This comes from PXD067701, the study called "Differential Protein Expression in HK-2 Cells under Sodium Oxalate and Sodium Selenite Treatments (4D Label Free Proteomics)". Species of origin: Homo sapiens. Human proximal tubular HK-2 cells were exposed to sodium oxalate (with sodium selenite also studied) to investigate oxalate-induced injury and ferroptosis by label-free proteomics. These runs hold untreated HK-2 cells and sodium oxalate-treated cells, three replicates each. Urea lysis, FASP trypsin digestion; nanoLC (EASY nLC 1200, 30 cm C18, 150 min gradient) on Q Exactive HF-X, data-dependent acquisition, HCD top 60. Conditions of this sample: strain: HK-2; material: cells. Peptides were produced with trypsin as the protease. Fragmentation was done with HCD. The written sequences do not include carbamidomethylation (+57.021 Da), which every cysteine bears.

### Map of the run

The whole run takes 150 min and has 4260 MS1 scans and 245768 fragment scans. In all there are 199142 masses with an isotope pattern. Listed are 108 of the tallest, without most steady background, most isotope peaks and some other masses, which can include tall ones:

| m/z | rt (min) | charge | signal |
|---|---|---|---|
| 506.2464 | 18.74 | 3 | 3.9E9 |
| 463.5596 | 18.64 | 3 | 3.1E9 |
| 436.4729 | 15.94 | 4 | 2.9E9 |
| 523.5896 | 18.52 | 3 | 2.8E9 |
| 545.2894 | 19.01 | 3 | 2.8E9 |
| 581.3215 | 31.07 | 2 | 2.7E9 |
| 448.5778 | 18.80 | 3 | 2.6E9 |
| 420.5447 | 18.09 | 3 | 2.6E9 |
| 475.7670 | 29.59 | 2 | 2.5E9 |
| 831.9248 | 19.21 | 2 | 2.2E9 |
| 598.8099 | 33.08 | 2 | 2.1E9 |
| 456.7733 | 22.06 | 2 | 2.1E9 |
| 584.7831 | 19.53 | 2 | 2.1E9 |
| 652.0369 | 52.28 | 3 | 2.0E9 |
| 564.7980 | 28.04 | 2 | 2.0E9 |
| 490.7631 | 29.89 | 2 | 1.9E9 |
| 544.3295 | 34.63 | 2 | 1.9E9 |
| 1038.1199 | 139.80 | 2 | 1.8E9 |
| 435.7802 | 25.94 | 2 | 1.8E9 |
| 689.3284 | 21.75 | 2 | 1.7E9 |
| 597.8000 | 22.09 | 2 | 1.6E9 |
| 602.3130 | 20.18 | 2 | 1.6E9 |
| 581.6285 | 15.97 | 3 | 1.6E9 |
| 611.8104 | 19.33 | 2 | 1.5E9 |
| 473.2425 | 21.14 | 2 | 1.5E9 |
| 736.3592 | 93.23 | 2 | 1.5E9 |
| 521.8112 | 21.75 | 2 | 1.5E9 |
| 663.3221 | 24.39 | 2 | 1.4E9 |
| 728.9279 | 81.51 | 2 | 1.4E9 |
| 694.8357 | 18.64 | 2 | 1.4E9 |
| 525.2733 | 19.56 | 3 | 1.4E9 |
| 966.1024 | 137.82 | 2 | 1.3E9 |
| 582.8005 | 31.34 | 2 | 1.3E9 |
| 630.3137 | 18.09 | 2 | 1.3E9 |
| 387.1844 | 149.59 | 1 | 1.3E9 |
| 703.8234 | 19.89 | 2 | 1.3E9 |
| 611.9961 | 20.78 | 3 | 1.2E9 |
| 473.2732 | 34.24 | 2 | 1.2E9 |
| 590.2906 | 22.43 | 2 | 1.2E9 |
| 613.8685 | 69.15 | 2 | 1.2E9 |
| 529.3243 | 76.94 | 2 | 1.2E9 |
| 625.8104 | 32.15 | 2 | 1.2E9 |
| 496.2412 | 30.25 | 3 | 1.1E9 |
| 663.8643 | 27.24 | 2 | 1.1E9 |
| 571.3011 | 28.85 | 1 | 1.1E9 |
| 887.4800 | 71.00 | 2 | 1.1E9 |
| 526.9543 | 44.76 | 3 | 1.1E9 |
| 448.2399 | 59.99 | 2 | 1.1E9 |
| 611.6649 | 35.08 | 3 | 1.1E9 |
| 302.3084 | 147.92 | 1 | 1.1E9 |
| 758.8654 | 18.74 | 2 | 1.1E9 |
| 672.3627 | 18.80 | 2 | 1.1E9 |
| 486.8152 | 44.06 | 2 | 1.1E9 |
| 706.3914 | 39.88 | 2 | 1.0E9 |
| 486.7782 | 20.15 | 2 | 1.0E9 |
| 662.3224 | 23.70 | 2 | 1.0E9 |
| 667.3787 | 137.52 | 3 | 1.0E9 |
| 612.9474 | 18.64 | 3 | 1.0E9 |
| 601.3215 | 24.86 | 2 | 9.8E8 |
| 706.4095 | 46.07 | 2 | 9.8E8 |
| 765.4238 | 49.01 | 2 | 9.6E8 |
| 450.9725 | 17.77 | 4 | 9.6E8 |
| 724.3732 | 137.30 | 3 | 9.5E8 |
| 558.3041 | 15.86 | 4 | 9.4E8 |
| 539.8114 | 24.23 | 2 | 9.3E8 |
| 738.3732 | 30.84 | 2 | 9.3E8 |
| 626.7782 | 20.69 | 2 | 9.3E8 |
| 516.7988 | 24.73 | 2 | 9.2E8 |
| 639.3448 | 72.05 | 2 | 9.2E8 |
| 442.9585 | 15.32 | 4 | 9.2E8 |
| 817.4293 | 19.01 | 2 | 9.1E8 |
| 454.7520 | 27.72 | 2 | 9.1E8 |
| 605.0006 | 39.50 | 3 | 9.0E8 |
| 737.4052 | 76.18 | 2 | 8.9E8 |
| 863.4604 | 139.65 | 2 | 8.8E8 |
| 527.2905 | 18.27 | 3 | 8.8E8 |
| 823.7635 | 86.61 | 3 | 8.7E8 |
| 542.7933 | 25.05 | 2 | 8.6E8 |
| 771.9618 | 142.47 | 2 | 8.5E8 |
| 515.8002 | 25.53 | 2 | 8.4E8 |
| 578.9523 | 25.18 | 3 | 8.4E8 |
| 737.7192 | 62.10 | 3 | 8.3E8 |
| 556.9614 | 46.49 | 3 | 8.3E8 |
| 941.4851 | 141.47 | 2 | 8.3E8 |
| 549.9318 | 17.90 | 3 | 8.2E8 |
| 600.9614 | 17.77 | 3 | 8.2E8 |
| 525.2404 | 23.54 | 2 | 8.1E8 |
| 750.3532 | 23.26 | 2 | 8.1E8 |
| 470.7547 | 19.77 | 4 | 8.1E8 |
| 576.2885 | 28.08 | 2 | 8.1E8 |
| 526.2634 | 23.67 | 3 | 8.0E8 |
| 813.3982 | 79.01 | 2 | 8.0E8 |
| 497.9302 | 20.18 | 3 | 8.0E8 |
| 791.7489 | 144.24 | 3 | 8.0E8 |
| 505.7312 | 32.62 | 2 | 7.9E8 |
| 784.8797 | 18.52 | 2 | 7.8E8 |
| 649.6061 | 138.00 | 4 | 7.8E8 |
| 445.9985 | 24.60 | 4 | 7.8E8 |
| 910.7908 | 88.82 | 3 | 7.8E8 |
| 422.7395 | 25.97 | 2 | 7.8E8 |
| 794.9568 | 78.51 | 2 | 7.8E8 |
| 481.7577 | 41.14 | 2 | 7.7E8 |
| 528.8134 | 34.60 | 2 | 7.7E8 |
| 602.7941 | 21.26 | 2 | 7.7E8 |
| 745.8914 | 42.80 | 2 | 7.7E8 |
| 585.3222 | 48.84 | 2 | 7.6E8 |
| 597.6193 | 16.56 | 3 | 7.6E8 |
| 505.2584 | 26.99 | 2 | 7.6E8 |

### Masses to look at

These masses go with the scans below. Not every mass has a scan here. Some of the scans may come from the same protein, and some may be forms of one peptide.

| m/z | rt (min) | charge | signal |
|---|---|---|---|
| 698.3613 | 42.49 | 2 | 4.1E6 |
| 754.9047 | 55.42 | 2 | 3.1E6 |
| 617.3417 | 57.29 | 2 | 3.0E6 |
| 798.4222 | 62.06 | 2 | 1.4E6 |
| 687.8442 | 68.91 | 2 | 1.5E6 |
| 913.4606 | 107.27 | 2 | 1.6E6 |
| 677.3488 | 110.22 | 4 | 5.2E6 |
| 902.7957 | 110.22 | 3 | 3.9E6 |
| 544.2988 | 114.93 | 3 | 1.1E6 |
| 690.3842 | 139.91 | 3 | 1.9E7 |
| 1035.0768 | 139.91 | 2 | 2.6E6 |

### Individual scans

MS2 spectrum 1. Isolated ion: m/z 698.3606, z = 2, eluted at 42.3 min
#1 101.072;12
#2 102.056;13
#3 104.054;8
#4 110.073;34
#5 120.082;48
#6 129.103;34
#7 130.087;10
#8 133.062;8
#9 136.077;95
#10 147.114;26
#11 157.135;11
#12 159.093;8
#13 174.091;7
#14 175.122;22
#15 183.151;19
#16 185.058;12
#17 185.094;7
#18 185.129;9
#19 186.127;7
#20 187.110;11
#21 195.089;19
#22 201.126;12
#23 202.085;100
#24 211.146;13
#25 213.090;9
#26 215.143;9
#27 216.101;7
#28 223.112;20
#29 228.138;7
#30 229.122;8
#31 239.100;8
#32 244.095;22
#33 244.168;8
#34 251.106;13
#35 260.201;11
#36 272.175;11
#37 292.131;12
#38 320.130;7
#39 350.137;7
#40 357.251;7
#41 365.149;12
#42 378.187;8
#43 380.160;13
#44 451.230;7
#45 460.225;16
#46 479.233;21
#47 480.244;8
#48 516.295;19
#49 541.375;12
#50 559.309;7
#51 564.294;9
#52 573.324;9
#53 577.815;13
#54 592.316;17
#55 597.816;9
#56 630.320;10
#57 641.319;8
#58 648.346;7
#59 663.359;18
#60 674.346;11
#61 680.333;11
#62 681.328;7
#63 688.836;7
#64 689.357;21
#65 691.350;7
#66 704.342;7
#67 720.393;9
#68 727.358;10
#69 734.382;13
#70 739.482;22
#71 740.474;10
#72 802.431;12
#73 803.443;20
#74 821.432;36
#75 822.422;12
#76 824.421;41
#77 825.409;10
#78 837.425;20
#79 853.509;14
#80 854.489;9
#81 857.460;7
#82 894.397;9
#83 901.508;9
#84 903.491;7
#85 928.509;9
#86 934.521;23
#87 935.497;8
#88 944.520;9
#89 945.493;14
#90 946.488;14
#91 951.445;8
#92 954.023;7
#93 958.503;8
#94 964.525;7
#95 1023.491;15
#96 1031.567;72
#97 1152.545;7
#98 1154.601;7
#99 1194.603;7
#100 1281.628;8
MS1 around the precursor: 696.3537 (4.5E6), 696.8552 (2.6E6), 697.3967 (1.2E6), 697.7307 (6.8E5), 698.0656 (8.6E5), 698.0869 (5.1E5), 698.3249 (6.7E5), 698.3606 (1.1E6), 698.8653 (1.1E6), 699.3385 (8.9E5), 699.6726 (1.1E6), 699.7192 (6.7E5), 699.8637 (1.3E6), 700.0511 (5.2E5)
Fragment assignments: y_1 +K at 147.114; y_3 +CA at 378.187; y_4 +T at 479.233; y_5 +L at 592.316; y_6 +A at 663.359; y_7 +A at 734.382; y_8 +S at 821.432; y_9 +L at 934.521; y_10 +P at 1031.567; y_10++ at 516.295; y_11 +Y at 1194.603; y_11++ at 597.816; b_2 +SN at 202.085; b_3 +Y at 365.149; y_1-H2O at 129.103; y_1-NH3 at 130.087; y_2-NH3 at 201.126; b_2-NH3 at 185.058; a_2 at 174.091; precursor-H2O++ at 689.357; imm. Y at 136.077
Proposed peptide: SNYPLSAALTCAK
Conf.: almost certain

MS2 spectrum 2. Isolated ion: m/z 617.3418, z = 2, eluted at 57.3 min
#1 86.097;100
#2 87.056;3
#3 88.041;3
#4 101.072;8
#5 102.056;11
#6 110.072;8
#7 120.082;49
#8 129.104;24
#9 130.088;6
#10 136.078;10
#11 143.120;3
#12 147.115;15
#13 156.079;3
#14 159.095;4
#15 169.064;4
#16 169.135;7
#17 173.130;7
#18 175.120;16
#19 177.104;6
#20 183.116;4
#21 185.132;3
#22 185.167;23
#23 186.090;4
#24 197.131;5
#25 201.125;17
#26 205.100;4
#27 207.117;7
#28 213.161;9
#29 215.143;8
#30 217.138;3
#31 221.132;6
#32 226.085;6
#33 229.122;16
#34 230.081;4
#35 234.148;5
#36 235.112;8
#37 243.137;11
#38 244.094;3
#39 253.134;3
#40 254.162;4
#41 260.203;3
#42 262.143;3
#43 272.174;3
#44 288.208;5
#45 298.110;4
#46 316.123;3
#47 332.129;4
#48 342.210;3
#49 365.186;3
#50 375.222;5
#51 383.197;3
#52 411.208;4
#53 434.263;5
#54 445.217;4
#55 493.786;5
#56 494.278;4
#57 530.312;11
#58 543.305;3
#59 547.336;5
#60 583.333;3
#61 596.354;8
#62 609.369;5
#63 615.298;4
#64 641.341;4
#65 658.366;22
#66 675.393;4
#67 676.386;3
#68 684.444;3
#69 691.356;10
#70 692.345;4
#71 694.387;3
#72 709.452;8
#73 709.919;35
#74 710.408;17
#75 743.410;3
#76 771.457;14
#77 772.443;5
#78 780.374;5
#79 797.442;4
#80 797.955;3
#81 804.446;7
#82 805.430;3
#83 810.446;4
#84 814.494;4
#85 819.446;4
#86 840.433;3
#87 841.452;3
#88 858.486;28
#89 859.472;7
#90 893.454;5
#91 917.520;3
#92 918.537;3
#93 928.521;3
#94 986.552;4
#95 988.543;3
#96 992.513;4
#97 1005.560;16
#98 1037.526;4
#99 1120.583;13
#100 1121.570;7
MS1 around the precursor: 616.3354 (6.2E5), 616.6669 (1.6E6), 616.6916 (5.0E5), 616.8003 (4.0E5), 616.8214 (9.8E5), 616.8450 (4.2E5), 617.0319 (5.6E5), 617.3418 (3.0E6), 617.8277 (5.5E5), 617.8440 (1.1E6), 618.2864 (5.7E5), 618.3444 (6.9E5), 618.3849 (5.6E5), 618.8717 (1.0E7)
Fragment assignments: y_1 +R at 175.120; y_2 +L at 288.208; y_4 +NQ at 530.312; y_5 +Q at 658.366; y_6 +L at 771.457; y_7 +S at 858.486; y_8 +F at 1005.560; y_9 +D at 1120.583; b_2 +ID at 229.122; y_5-NH3 at 641.341; y_7-NH3 at 841.452; y_8-NH3 at 988.543; y_8-H2O++ at 494.278; b_4-H2O at 445.217; a_2 at 201.125; imm. L/I at 86.097; imm. N at 87.056; imm. D at 88.041; imm. Q at 101.072; imm. F at 120.082
Proposed peptide: IDFSLQNQLR
Conf.: almost certain

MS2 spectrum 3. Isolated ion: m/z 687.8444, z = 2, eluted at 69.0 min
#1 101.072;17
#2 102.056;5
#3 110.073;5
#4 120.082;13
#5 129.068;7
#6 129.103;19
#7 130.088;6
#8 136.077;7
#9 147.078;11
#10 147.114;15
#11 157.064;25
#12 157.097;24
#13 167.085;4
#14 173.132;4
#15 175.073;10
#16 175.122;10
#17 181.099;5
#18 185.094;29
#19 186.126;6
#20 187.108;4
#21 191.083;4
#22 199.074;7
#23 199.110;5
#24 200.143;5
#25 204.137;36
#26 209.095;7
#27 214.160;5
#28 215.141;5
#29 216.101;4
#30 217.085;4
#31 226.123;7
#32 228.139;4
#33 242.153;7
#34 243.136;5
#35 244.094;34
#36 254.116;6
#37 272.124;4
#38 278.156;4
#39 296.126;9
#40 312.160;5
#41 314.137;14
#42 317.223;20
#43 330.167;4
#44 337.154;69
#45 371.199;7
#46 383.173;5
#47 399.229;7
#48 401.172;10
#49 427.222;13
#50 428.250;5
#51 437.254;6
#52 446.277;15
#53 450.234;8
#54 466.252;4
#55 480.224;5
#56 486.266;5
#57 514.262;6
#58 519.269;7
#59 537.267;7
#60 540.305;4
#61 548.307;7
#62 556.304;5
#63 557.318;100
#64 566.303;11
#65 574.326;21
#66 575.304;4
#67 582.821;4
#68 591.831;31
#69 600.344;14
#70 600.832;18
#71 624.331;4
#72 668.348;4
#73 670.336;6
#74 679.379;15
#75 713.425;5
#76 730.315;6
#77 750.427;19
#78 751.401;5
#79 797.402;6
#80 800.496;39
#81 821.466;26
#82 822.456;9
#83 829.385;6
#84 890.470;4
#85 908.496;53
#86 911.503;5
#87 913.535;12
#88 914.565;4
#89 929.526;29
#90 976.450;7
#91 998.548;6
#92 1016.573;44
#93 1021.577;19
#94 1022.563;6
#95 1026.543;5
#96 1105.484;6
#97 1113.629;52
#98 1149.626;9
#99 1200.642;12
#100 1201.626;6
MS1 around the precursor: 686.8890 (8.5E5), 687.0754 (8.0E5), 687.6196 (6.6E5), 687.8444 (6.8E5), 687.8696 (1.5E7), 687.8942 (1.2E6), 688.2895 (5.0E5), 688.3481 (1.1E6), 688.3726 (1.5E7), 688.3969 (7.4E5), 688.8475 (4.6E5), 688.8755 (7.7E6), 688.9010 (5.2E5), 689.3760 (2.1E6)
Fragment assignments: y_1 +K at 147.114; y_2 +M at 278.156; y_4 +SD at 480.224; y_6 +SY at 730.315; y_7 +V at 829.385; y_8 +F at 976.450; y_9 +E at 1105.484; b_2 +GV at 157.097; b_4 +IE at 399.229; y_1-NH3 at 130.088; a_2 at 129.103; imm. E at 102.056; imm. F at 120.082; imm. Y at 136.077
Proposed peptide: GVIEFVSYSDMK
Conf.: highly likely

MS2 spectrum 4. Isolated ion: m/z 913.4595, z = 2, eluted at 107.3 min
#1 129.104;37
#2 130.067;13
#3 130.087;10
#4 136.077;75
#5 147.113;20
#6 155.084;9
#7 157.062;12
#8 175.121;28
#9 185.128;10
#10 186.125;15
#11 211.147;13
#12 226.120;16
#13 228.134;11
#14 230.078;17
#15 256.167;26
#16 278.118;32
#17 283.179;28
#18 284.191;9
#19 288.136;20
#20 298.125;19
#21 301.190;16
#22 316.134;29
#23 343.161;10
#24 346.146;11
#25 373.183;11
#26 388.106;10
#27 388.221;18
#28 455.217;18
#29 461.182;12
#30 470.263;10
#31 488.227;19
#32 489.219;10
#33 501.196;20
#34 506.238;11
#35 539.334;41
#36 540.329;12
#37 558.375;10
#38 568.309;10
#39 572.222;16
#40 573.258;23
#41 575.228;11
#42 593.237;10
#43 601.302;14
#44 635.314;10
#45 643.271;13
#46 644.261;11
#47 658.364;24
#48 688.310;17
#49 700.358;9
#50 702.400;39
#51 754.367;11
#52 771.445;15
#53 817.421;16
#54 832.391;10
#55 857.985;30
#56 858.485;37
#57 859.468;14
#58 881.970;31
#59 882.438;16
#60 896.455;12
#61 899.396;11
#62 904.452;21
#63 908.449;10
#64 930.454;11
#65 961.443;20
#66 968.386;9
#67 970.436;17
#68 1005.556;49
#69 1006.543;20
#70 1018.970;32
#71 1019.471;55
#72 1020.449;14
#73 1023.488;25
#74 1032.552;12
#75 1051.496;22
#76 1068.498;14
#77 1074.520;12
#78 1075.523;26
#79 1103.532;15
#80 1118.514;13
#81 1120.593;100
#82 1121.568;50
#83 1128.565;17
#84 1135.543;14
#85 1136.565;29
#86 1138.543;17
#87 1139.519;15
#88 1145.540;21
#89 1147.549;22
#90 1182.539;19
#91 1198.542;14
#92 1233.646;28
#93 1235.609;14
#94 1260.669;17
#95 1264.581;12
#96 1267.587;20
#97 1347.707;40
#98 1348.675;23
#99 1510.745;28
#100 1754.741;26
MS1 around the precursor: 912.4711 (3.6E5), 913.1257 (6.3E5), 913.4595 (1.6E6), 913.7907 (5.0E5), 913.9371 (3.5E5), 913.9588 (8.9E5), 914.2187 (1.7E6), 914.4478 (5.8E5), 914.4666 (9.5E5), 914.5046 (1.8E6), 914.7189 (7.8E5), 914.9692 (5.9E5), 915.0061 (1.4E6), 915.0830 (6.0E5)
Relative to scan 2, this peptide measures about 592.24 Da heavier. Recurring here: that scan's y_1, y_5, y_6, y_7, y_8 and y_9.
Fragment assignments: y_1 +R at 175.121; y_5 at 658.364; y_6 +L at 771.445; y_7 +S at 858.485; y_8 +F at 1005.556; y_9 +D at 1120.593; y_10 +I at 1233.646; y_11 +N at 1347.707; y_12 +Y at 1510.745; b_2 +EW at 316.134; b_4 +YN at 593.237; y_9-NH3 at 1103.532; b_3-H2O at 461.182; b_4-H2O at 575.228; b_5-H2O at 688.310; a_2 at 288.136; precursor-H2O++ at 904.452; internal NID at 343.161; imm. Y at 136.077
Proposed peptide: EWYNIDFSLQNQLR
Conf.: almost certain

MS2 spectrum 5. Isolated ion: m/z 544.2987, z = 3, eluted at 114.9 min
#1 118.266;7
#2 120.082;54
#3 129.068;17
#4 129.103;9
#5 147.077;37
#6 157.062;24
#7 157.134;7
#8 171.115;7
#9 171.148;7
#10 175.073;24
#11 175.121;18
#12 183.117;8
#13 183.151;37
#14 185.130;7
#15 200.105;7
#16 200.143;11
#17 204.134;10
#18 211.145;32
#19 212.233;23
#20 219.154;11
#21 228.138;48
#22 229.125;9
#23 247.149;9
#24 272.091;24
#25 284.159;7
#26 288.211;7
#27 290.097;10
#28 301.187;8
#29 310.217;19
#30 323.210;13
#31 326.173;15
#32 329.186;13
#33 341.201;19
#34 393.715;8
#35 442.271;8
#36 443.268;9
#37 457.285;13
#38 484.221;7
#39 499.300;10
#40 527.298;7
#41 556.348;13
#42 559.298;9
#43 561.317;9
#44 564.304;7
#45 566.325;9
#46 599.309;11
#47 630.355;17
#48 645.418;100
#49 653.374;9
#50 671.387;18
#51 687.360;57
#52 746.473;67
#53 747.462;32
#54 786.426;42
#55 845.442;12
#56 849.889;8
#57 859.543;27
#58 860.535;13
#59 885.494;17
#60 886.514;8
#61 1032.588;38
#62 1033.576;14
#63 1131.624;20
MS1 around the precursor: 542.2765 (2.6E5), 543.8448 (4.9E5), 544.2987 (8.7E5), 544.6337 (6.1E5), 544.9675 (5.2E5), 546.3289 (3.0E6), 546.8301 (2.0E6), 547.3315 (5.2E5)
Fragment assignments: y_2 +GK at 204.134; y_5 +FAH at 559.298; y_7 +GA at 687.360; y_8 +V at 786.426; y_8++ at 393.715; y_9 +V at 885.494; y_11 +VF at 1131.624; y_11++ at 566.325; y_13++ +PI at 671.387; b_2 +SS at 175.073; b_3 +D at 290.097; b_6 +PIV at 599.309; b_8 +FV at 845.442; y_1-H2O at 129.103; b_2-H2O at 157.062; b_3-H2O at 272.091; a_2 at 147.077; internal DPI at 326.173; internal PIVFV at 556.348; imm. F at 120.082
Proposed peptide: SSDPIVFVVGAFAHGK
Conf.: almost certain

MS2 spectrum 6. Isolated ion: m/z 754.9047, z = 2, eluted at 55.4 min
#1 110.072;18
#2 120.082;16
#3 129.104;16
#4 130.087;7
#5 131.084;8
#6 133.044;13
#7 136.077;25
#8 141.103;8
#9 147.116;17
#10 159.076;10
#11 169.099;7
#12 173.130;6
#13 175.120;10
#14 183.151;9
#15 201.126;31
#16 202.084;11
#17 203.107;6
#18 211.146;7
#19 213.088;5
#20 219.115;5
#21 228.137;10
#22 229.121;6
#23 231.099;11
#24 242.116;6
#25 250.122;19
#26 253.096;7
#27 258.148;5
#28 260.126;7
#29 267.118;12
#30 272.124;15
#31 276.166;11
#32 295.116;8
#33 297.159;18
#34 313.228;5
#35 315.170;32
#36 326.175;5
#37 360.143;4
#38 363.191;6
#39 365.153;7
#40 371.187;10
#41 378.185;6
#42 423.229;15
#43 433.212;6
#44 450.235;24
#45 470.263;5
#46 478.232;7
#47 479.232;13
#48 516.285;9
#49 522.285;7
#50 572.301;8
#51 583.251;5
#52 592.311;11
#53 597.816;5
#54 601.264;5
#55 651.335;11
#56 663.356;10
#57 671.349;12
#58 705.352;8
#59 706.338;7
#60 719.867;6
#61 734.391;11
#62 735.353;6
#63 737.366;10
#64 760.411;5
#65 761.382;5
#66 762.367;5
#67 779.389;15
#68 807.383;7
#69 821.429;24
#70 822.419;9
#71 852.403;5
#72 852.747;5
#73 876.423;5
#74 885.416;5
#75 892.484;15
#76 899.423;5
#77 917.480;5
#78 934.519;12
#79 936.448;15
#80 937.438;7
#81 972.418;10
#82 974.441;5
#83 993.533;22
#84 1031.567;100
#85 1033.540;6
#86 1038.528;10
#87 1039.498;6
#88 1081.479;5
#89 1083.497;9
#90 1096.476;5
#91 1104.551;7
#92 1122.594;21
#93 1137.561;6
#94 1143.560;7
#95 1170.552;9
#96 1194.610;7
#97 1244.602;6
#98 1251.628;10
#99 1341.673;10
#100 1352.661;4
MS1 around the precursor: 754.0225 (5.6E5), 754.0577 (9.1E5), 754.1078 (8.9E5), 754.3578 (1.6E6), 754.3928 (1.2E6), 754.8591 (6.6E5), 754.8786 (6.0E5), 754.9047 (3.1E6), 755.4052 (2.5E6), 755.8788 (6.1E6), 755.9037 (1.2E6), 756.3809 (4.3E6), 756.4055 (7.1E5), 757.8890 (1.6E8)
Against scan 1, this peptide measures about 113.09 Da heavier. The peaks in common include scan 1's y_6, y_7, y_8, y_9, y_10, y_10++, y_11 and y_11++. Shifted by that mass: scan 1's b_2 to 315.170 (b_3 here), b_3 to 478.232 (b_4 here).
Fragment assignments: y_1 +K at 147.116; y_3 +CA at 378.185; y_4 +T at 479.232; y_5 +L at 592.311; y_6 +A at 663.356; y_7 +A at 734.391; y_8 +S at 821.429; y_9 +L at 934.519; y_10 +P at 1031.567; y_10++ at 516.285; y_11 +Y at 1194.610; y_11++ at 597.816; b_2 +IS at 201.126; b_3 +N at 315.170; b_4 +Y at 478.232; b_9 at 917.480; y_1-H2O at 129.104; y_1-NH3 at 130.087; b_3-H2O at 297.159; b_6-NH3 at 671.349; a_2 at 173.130; a_4 at 450.235; imm. C(cam) at 133.044; imm. Y at 136.077
Proposed peptide: ISNYPLSAALTCAK
Conf.: almost certain

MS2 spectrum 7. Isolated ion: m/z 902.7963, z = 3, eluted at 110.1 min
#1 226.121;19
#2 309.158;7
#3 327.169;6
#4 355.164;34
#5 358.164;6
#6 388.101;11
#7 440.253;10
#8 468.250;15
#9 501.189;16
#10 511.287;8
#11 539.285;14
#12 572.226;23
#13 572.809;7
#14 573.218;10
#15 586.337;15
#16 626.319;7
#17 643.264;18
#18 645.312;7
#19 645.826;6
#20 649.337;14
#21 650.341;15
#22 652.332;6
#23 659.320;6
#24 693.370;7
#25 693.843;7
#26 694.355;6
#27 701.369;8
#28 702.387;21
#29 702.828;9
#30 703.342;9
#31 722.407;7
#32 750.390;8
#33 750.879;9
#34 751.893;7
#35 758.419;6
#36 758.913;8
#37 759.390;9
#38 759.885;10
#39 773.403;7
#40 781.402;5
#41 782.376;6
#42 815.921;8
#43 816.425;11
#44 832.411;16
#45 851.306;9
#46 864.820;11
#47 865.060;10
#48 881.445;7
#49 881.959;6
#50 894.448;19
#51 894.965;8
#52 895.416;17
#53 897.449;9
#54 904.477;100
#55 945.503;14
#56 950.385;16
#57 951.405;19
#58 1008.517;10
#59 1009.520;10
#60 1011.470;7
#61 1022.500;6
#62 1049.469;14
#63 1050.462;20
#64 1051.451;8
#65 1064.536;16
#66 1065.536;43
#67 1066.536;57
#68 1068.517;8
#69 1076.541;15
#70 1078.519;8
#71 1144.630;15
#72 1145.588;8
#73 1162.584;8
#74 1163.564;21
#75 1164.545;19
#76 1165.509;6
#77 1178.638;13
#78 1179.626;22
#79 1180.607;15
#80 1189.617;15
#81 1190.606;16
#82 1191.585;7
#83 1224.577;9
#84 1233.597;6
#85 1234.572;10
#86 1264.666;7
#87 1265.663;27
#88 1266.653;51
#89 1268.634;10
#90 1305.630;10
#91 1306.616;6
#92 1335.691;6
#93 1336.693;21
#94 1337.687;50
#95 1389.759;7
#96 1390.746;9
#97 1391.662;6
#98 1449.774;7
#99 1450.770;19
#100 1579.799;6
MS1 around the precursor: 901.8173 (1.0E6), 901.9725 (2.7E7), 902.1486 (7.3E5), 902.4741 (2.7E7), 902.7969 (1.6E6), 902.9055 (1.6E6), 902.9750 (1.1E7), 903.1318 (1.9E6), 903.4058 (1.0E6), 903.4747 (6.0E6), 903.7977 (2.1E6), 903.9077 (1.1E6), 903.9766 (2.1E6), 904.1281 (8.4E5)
Fragment assignments: y_5 at 586.337; y_6 +D at 701.369; y_7 +M at 832.411; y_8 +L at 945.503; y_9 +M at 1076.541; y_10 +L at 1189.617; y_12 +SL at 1389.759; y_13++ +Q at 759.390; b_12++ at 659.320; b_13++ +S at 702.828; b_15++ +LL at 815.921; b_16++ +M at 881.445; b_23++ at 1266.653; y_13-H2O++ at 750.390; y_13-NH3++ at 750.879; y_20-H2O++ at 1145.588; b_13-H2O++ at 693.843; y_13++ M+1 at 759.885; b_15++ M+1 at 816.425
Proposed peptide: DPGEARPDITHQSLLMLMDSPLNR
Conf.: highly likely

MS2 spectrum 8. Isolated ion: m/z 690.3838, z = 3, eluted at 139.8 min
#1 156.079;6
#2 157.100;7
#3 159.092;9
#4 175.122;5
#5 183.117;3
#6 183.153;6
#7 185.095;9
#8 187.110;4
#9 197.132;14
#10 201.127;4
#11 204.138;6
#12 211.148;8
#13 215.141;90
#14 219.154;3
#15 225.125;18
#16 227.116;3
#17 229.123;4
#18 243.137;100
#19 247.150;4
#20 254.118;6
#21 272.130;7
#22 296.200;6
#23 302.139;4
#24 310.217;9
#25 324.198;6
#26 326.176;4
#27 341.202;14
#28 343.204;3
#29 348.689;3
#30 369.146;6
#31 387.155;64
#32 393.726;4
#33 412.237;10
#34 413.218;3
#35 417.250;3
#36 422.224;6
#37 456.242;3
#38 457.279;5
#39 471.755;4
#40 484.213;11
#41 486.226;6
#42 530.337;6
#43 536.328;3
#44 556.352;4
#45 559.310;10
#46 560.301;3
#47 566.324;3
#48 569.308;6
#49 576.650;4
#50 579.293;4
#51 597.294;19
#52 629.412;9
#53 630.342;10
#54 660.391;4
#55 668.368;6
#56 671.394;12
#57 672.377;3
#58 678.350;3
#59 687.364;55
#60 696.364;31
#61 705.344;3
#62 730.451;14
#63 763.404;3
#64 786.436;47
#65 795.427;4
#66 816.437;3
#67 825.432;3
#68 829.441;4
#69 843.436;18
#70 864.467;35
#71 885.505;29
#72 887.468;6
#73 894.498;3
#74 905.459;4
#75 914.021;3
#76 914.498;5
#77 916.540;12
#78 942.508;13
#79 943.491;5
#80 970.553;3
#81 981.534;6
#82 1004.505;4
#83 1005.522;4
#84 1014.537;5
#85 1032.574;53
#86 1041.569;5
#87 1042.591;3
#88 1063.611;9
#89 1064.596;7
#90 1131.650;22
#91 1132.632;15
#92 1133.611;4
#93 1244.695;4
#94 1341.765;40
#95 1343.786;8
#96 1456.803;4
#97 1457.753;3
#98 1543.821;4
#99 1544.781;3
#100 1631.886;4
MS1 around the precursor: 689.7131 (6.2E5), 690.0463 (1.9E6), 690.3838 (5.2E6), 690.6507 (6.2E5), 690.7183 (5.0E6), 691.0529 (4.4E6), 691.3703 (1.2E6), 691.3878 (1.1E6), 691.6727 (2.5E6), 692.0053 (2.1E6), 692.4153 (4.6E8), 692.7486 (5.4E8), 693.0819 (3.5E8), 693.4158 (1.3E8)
Compared with scan 5, the neutral mass is about 438.26 Da heavier. Shared peaks include scan 5's y_2, y_5, y_7, y_8, y_8++, y_9, y_11++ and y_13++.
Fragment assignments: y_2 +GK at 204.138; y_3 +H at 341.202; y_4 +A at 412.237; y_5 +F at 559.310; y_6 +A at 630.342; y_7 +G at 687.364; y_8 +V at 786.436; y_8++ at 393.726; y_9 +V at 885.505; y_10 +F at 1032.574; y_11 +V at 1131.650; y_11++ at 566.324; y_13 +PI at 1341.765; y_13++ at 671.394; y_14 +D at 1456.803; y_15 +S at 1543.821; y_17++ +PS at 864.467; y_17+++ at 576.650; y_19++ +LV at 970.553; b_2 +EL at 243.137; y_2-NH3 at 187.110; y_15-H2O++ at 763.404; b_2-H2O at 225.125; b_3-H2O at 324.198; a_2 at 215.141; internal VG at 157.100; internal PI-CO at 183.153; internal PS at 185.095; internal VP at 197.132; internal PI at 211.148; internal LVP at 310.217; internal DPI at 326.176; internal PSSD at 387.155; internal PIVFV at 556.352; internal PSSDPI at 597.294
Proposed peptide: ELVPSSDPIVFVVGAFAHGK
Conf.: almost certain

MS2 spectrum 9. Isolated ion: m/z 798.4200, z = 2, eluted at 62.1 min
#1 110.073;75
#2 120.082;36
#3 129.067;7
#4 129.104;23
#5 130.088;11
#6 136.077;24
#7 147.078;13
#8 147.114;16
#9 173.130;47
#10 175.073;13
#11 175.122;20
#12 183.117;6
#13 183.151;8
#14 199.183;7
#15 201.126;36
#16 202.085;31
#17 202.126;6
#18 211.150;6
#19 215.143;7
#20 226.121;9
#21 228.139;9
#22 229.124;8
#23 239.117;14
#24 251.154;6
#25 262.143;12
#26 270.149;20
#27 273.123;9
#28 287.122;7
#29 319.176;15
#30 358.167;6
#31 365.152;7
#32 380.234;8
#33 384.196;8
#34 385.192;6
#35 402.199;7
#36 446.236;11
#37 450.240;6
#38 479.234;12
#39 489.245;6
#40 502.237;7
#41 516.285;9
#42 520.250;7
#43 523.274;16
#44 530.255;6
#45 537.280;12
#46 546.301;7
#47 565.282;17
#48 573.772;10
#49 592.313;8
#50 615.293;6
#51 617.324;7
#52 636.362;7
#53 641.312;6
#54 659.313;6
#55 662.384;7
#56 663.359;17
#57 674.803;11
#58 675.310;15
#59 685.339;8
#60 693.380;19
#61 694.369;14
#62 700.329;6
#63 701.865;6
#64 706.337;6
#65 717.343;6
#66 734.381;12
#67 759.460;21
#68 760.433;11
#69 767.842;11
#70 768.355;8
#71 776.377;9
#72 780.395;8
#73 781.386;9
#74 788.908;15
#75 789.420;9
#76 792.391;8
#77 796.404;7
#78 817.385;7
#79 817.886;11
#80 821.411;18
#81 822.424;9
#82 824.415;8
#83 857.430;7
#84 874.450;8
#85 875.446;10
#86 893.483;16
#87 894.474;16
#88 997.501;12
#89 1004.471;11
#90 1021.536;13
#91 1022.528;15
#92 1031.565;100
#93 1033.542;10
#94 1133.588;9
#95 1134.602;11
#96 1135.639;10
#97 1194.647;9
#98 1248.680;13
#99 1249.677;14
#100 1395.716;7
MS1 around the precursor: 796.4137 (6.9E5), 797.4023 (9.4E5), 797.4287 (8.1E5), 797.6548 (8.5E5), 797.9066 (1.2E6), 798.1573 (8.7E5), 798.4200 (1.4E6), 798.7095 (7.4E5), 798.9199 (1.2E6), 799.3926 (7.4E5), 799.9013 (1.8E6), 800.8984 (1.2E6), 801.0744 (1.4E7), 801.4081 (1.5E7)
Compared with scan 6, this peptide measures about 87.03 Da heavier. Recurring here: that scan's y_1, y_4, y_5, y_6, y_7, y_8, y_10 and y_10++. Moved by the same mass: scan 6's b_3 to 402.199 (b_4 here).
Fragment assignments: y_1 +K at 147.114; y_4 +TCA at 479.234; y_5 +L at 592.313; y_6 +A at 663.359; y_7 +A at 734.381; y_8 +S at 821.411; y_10 +PL at 1031.565; y_10++ at 516.285; y_11 +Y at 1194.647; y_13 +SN at 1395.716; b_2 +SI at 201.126; b_4 +SN at 402.199; y_1-H2O at 129.104; y_1-NH3 at 130.088; b_2-H2O at 183.117; b_3-H2O at 270.149; b_4-H2O at 384.196; a_2 at 173.130; precursor-H2O++ at 789.420; imm. Y at 136.077
Proposed peptide: SISNYPLSAALTCAK
Conf.: almost certain

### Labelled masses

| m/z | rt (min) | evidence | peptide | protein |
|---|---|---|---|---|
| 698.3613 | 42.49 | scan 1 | SNYPLSAALTCAK | EMG1 |
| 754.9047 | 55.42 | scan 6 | ISNYPLSAALTCAK | EMG1 |
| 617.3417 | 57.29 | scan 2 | IDFSLQNQLR | FLII |
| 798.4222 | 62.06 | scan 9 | SISNYPLSAALTCAK | EMG1 |
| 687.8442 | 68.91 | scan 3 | GVIEFVSYSDMK | SRSF4 |
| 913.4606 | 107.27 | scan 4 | EWYNIDFSLQNQLR | FLII |
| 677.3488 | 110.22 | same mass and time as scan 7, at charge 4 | DPGEARPDITHQSLLMLMDSPLNR | EMG1 |
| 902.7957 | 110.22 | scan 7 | DPGEARPDITHQSLLMLMDSPLNR | EMG1 |
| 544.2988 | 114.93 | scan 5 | SSDPIVFVVGAFAHGK | EMG1 |
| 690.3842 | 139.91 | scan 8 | ELVPSSDPIVFVVGAFAHGK | EMG1 |
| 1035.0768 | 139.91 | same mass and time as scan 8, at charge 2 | ELVPSSDPIVFVVGAFAHGK | EMG1 |

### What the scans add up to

- Scans 1, 5, 6, 7, 8 and 9: 6 peptides of Ribosomal RNA small subunit methyltransferase NEP1 (EMG1, Q92979). These scans cover residues 79-102, 188-207 and 218-232 of its 244 residues.
- Scans 2 and 4: 2 peptides of Protein flightless-1 homolog (FLII, Q13045). These scans cover residues 388-401 of its 1269 residues.